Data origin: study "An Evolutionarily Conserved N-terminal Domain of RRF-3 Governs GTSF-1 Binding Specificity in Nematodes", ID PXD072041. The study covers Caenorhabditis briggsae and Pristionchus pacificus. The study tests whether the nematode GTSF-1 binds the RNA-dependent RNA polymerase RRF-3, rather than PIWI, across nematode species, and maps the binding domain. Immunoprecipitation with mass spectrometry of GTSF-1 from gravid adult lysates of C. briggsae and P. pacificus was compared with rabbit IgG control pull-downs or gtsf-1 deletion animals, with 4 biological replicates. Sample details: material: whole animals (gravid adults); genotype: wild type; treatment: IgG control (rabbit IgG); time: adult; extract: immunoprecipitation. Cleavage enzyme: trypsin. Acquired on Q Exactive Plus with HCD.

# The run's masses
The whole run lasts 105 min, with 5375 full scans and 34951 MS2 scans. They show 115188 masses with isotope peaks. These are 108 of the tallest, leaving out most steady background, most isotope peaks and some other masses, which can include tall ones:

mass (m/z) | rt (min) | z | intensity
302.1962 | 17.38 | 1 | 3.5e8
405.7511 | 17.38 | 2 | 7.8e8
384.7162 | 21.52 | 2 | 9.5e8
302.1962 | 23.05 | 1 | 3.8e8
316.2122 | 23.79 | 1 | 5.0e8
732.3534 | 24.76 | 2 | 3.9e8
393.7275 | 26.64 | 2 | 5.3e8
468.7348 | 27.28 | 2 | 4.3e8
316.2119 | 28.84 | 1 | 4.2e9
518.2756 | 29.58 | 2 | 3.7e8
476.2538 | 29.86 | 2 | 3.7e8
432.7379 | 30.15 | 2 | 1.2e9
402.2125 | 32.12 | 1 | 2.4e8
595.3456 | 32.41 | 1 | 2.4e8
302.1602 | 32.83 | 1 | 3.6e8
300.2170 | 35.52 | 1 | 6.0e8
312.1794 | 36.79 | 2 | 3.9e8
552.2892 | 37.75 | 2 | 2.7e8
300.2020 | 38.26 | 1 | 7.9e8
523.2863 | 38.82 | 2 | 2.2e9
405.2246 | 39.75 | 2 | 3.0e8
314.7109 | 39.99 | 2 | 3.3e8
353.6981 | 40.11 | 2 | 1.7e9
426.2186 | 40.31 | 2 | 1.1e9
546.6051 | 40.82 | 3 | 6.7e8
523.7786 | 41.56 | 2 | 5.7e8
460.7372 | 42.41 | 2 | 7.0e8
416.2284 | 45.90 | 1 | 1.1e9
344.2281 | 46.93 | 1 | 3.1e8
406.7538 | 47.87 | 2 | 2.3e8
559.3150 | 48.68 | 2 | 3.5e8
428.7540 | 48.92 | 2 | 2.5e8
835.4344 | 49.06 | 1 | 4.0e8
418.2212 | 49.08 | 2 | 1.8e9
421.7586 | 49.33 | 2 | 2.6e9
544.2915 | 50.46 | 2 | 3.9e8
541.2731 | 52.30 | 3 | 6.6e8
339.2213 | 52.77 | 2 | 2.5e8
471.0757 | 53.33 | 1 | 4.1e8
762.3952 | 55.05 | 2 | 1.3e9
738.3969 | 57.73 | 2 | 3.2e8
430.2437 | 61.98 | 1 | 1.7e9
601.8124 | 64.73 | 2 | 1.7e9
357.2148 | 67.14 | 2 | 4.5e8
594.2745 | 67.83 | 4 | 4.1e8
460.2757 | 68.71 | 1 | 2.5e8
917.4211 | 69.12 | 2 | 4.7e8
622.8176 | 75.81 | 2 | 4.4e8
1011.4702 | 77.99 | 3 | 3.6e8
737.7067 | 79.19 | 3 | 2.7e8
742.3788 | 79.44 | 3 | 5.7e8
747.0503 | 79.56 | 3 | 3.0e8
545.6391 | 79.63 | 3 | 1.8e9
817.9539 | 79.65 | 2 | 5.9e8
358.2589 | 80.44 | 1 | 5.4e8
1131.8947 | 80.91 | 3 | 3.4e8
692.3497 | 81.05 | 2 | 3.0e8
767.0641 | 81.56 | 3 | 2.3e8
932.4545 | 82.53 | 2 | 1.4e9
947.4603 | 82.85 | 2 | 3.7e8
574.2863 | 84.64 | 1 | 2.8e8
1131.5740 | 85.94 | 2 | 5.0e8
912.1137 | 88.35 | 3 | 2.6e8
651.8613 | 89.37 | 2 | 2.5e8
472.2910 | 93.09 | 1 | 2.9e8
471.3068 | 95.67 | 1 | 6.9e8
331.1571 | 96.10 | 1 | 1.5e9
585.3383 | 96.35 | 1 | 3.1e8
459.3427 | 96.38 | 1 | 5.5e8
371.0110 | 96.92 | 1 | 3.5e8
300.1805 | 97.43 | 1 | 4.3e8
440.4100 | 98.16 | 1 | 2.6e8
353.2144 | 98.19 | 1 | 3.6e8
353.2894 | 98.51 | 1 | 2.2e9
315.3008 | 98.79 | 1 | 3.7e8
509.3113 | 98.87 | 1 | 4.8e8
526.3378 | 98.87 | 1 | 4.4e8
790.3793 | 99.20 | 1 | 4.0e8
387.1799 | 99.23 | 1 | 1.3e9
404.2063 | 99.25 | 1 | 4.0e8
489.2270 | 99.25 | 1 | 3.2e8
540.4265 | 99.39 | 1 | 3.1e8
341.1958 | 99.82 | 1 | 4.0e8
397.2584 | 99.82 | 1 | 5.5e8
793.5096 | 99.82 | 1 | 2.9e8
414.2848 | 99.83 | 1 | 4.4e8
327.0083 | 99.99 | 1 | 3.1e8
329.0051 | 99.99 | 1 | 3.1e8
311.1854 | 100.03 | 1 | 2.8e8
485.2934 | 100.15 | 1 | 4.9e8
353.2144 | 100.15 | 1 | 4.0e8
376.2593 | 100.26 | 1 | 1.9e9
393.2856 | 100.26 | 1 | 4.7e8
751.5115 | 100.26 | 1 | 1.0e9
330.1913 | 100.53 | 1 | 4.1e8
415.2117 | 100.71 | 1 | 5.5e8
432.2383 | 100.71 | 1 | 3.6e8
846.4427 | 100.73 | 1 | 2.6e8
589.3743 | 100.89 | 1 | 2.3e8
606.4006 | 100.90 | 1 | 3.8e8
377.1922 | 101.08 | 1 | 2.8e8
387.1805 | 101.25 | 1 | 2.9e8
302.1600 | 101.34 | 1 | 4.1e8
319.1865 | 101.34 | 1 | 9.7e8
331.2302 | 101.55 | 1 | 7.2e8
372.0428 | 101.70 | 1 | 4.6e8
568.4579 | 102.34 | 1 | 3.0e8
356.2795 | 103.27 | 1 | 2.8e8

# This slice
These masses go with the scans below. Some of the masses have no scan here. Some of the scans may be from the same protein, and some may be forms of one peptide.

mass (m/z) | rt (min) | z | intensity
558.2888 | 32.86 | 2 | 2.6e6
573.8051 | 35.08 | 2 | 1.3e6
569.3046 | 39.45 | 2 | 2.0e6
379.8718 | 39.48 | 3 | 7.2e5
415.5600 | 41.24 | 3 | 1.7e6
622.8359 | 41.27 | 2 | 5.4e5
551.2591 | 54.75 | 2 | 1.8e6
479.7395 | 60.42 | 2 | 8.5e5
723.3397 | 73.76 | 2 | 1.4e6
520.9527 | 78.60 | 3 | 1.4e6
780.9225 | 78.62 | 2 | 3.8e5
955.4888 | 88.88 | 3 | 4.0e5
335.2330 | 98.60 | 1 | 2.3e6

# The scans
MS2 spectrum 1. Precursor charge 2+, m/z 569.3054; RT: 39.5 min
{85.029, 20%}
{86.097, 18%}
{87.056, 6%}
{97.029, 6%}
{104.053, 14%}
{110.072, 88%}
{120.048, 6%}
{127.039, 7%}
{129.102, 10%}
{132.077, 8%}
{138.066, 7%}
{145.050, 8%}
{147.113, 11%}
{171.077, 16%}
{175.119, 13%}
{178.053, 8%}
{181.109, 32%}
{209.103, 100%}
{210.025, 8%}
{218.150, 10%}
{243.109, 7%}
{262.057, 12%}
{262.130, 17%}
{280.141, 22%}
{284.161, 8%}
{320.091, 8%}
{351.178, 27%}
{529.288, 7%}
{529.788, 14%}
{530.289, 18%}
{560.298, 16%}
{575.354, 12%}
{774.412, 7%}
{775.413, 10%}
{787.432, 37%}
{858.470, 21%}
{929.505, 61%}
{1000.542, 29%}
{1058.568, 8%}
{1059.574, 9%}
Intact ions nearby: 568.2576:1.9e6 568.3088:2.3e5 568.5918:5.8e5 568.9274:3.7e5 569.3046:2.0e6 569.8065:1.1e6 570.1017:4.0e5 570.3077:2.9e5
Peak annotations: 175.119 y1, 575.354 y5, 787.432 y7, 858.470 y8, 929.505 y9, 1000.542 y10, 209.103 b2, 280.141 b3, 351.178 b4, 262.130 b3-H2O, 181.109 a2, 560.298 parent-H2O^2, 86.097 immonium L/I, 110.072 immonium H
Hits:
1) HAAAPDLTSVR | 99%

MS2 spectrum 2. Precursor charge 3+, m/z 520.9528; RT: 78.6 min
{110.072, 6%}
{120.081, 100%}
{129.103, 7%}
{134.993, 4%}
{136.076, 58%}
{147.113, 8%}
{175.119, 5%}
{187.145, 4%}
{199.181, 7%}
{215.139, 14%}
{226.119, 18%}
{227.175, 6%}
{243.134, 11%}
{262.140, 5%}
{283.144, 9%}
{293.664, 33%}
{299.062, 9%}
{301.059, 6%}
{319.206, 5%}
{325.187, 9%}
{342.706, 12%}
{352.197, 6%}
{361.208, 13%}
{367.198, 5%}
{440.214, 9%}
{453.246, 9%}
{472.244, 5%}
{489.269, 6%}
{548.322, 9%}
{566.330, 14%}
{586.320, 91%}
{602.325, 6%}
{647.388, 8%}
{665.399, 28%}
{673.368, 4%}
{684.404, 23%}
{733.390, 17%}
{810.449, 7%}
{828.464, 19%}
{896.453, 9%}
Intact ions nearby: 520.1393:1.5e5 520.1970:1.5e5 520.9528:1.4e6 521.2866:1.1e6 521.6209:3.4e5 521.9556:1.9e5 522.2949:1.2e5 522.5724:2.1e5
Peak annotations: 147.113 y1, 262.140 y2, 361.208 y3, 489.269 y4, 586.320 y5, 293.664 y5^2, 733.390 y6, 367.198 y6^2, 896.453 y7, 215.139 b2, 352.197 b3, 453.246 b4, 566.330 b5, 665.399 b6, 828.464 b7, 129.103 y1-H2O, 472.244 y4-NH3, 440.214 y7-NH3^2, 548.322 b5-H2O, 647.388 b6-H2O, 810.449 b7-H2O, 187.145 a2, 226.119 int. PQ, 325.187 int. PQV, 110.072 immonium H, 120.081 immonium F, 136.076 immonium Y
Hits:
1) TLHTLVYFPQVDK | 99%

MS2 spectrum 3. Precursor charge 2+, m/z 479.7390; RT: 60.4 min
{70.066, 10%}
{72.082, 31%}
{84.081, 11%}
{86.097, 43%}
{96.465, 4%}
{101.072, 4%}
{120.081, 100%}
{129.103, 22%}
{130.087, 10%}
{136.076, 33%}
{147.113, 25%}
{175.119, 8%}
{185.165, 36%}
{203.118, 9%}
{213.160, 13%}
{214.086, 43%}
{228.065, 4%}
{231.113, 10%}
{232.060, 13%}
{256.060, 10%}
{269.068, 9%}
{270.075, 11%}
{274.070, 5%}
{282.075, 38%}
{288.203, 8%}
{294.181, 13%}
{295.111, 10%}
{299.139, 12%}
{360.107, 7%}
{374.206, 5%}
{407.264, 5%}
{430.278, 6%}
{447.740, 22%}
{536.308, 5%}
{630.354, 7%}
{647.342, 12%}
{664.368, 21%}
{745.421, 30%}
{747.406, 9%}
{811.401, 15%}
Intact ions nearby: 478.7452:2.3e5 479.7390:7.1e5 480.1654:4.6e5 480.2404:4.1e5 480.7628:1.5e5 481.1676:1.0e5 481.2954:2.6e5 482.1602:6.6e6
Peak annotations: 147.113 y1, 294.181 y2, 407.264 y3, 536.308 y4, 664.368 y5, 811.401 y6, 295.111 b2, 129.103 y1-H2O, 130.087 y1-NH3, 647.342 y5-NH3, 747.406 y6-CH4SO, 231.113 b2-CH4SO, 447.740 parent-CH4SO^2, 84.081 immonium K-NH3, 86.097 immonium L/I, 101.072 immonium Q, 120.081 immonium F
Hits:
1) FM(ox)QELFK | 99%

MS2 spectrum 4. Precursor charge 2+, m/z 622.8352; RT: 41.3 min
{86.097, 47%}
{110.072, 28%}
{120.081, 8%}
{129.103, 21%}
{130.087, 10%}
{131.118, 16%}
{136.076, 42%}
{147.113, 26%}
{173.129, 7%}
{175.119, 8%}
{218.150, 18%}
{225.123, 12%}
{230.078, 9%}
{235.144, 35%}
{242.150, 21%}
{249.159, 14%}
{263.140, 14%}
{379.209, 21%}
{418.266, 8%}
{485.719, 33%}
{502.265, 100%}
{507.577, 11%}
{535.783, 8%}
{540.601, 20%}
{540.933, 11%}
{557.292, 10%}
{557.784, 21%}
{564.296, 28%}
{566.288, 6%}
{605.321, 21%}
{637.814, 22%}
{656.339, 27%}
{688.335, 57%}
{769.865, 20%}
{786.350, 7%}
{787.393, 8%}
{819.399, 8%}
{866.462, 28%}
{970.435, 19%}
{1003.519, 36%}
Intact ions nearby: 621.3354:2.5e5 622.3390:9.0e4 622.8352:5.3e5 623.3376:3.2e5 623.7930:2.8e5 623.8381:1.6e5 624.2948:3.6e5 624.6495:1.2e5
Peak annotations: 147.113 y1, 218.150 y2, 418.266 y4, 866.462 y8, 1003.519 y9, 502.265 y9^2, 566.288 y10^2, 242.150 b2, 379.209 b3, 129.103 y1-H2O, 130.087 y1-NH3, 557.292 y10-H2O^2, 557.784 y10-NH3^2, 225.123 b2-NH3, 235.144 int. YV-CO, 263.140 int. YV, 86.097 immonium L/I, 110.072 immonium H, 136.076 immonium Y
Hits:
1) LQHGEYVSLAK | 99%

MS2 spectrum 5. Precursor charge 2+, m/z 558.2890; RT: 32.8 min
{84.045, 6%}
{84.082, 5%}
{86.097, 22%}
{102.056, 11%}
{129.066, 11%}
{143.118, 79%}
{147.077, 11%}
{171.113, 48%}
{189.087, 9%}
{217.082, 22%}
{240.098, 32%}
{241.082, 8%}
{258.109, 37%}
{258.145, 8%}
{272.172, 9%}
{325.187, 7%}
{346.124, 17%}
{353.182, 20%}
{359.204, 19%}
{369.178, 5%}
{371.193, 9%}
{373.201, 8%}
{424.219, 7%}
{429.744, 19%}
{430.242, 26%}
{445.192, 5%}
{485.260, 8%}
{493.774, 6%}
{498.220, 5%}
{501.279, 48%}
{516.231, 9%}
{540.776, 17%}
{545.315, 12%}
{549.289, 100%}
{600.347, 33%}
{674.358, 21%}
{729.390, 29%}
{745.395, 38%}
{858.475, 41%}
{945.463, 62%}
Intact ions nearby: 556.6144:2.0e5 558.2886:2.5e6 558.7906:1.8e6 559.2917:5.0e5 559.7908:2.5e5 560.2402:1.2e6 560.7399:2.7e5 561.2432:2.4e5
Peak annotations: 272.172 y2, 359.204 y3, 430.242 y4, 501.279 y5, 600.347 y6, 729.390 y7, 945.463 y9, 171.113 b2, 258.145 b3, 516.231 b5, 369.178 b4-H2O, 498.220 b5-H2O, 143.118 a2, 549.289 parent-H2O^2, 189.087 int. SE-CO, 217.082 int. SE, 346.124 int. SEE, 371.193 int. EVAA, 445.192 int. VSEE, 84.045 immonium E-H2O, 102.056 immonium E
Hits:
1) AVSEEVAASPR | 99%

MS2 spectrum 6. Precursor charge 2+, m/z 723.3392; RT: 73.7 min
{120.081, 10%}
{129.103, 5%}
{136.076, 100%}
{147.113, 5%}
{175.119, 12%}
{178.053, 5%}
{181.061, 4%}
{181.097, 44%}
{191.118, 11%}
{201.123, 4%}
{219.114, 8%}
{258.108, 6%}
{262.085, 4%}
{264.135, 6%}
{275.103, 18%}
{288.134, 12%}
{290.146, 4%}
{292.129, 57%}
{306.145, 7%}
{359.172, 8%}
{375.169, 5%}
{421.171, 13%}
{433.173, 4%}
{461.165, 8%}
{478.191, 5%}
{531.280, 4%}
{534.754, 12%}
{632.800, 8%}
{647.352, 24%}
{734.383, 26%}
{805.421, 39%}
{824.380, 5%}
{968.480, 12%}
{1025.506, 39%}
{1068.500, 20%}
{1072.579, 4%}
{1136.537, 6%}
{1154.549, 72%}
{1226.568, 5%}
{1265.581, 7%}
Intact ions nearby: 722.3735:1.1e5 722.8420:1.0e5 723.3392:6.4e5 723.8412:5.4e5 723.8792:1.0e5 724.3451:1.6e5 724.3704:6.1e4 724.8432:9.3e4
Peak annotations: 175.119 y1, 290.146 y2, 647.352 y5, 734.383 y6, 805.421 y7, 968.480 y8, 1025.506 y9, 1154.549 y10, 292.129 b2, 421.171 b3, 478.191 b4, 1136.537 y10-H2O, 1265.581 y11-NH3, 632.800 y11-H2O^2, 275.103 b2-NH3, 461.165 b4-NH3, 264.135 a2, 258.108 int. QE, 120.081 immonium F, 136.076 immonium Y
Hits:
1) YQEGYASPFLDR | 99%

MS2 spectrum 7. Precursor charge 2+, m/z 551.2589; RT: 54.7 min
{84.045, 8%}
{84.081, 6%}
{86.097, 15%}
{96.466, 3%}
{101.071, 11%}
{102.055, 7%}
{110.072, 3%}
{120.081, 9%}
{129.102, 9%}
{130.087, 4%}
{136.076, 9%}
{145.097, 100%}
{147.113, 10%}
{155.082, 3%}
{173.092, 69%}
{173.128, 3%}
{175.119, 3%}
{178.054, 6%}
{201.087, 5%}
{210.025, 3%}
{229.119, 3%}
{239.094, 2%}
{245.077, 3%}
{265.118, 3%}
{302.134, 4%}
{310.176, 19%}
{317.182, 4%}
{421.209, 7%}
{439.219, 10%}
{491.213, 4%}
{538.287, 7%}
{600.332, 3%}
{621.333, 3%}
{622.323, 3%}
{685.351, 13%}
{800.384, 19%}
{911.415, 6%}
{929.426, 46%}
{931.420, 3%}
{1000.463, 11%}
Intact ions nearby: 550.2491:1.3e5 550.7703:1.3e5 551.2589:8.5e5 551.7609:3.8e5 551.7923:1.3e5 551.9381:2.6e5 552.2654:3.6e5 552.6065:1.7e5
Peak annotations: 147.113 y1, 310.176 y2, 439.219 y3, 538.287 y4, 685.351 y5, 800.384 y6, 929.426 y7, 1000.463 y8, 173.092 b2, 302.134 b3, 129.102 y1-H2O, 130.087 y1-NH3, 421.209 y3-H2O, 911.415 y7-H2O, 155.082 b2-H2O, 145.097 a2, 201.087 int. AE, 229.119 int. VE, 245.077 int. ED, 491.213 int. EDFV, 84.045 immonium E-H2O, 84.081 immonium K-NH3, 102.055 immonium E, 120.081 immonium F, 136.076 immonium Y
Hits:
1) TAEDFVEYK | 99%

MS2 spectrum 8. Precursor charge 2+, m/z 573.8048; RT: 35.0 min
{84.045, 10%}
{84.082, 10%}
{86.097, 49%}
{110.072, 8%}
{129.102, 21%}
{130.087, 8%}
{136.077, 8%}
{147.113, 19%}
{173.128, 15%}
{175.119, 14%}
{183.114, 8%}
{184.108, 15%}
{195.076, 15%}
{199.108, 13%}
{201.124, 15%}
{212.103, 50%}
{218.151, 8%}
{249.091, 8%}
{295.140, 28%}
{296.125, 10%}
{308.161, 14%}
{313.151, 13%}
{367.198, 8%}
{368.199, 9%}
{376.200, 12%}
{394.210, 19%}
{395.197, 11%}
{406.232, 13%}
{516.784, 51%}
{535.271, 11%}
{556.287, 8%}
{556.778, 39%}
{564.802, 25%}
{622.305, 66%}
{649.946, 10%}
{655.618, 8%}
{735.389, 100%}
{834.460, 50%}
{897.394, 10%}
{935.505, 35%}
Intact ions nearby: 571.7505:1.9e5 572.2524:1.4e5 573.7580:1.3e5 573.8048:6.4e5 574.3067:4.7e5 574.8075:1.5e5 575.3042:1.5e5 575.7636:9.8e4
Peak annotations: 147.113 y1, 218.151 y2, 406.232 y4, 535.271 y5, 622.305 y6, 735.389 y7, 368.199 y7^2, 834.460 y8, 935.505 y9, 516.784 y10^2, 212.103 b2, 313.151 b3, 129.102 y1-H2O, 130.087 y1-NH3, 201.124 y2-NH3, 195.076 b2-NH3, 295.140 b3-H2O, 296.125 b3-NH3, 394.210 b4-H2O, 395.197 b4-NH3, 184.108 a2, 564.802 parent-H2O^2, 199.108 int. PT, 84.045 immonium E-H2O, 84.082 immonium K-NH3, 86.097 immonium L/I
Hits:
1) NPTVISESTAK | 99%

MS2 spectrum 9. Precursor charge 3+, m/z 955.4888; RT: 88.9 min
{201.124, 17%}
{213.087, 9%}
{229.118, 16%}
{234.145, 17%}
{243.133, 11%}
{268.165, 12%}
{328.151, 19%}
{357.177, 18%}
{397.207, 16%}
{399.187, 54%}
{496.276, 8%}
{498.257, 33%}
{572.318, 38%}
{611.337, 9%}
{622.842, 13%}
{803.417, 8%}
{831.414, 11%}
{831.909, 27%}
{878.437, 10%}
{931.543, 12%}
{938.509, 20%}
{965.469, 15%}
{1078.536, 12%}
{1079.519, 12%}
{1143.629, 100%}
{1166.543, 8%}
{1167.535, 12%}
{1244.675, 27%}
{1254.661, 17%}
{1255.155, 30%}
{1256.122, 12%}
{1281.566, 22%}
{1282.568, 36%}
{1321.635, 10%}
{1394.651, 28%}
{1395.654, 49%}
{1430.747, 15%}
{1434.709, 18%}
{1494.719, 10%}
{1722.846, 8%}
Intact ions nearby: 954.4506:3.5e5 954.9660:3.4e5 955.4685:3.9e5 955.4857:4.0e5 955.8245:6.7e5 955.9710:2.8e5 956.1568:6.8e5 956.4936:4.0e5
Peak annotations: 931.543 y9, 1143.629 y11, 572.318 y11^2, 1244.675 y12, 622.842 y12^2, 1430.747 y13, 1254.661 y23^2, 229.118 b2, 357.177 b3, 1321.635 b12, 1434.709 b13, 201.124 a2, 1255.155 y23^2 iso1
Hits:
1) VEQPGAIHLC(cam)SEIWTPDSGLLTEALK | 90%

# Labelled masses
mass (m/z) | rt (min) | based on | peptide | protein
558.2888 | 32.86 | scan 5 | AVSEEVAASPR | long-chain-fatty-acid--CoA ligase (A0A8R1UY17)
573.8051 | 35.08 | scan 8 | NPTVISESTAK | long-chain-fatty-acid--CoA ligase (A0A8R1UY17)
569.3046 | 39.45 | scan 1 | HAAAPDLTSVR | long-chain-fatty-acid--CoA ligase (A0A8R1UY17)
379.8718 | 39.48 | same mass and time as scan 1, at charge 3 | HAAAPDLTSVR | long-chain-fatty-acid--CoA ligase (A0A8R1UY17)
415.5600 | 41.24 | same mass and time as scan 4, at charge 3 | LQHGEYVSLAK | long-chain-fatty-acid--CoA ligase (A0A8R1UY17)
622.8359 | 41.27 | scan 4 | LQHGEYVSLAK | long-chain-fatty-acid--CoA ligase (A0A8R1UY17)
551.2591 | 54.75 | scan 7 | TAEDFVEYK | long-chain-fatty-acid--CoA ligase (A0A8R1UY17)
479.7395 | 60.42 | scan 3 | FM(ox)QELFK | long-chain-fatty-acid--CoA ligase (A0A8R1UY17)
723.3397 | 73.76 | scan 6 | YQEGYASPFLDR | long-chain-fatty-acid--CoA ligase (A0A8R1UY17)
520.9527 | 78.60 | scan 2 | TLHTLVYFPQVDK | long-chain-fatty-acid--CoA ligase (A0A8R1UY17)
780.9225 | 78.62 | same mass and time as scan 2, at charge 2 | TLHTLVYFPQVDK | long-chain-fatty-acid--CoA ligase (A0A8R1UY17)
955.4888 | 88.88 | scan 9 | VEQPGAIHLC(cam)SEIWTPDSGLLTEALK | long-chain-fatty-acid--CoA ligase (A0A8R1UY17)
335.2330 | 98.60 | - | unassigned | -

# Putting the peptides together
- Scans 1, 2, 3, 4, 5, 6, 7, 8 and 9: 9 peptides of long-chain-fatty-acid--CoA ligase (WBGene00281865, A0A8R1UY17, Pristionchus pacificus). These scans cover residues 239-262, 278-288, 404-421, 431-442, 556-564, 595-605 and 683-708 of its 731 residues.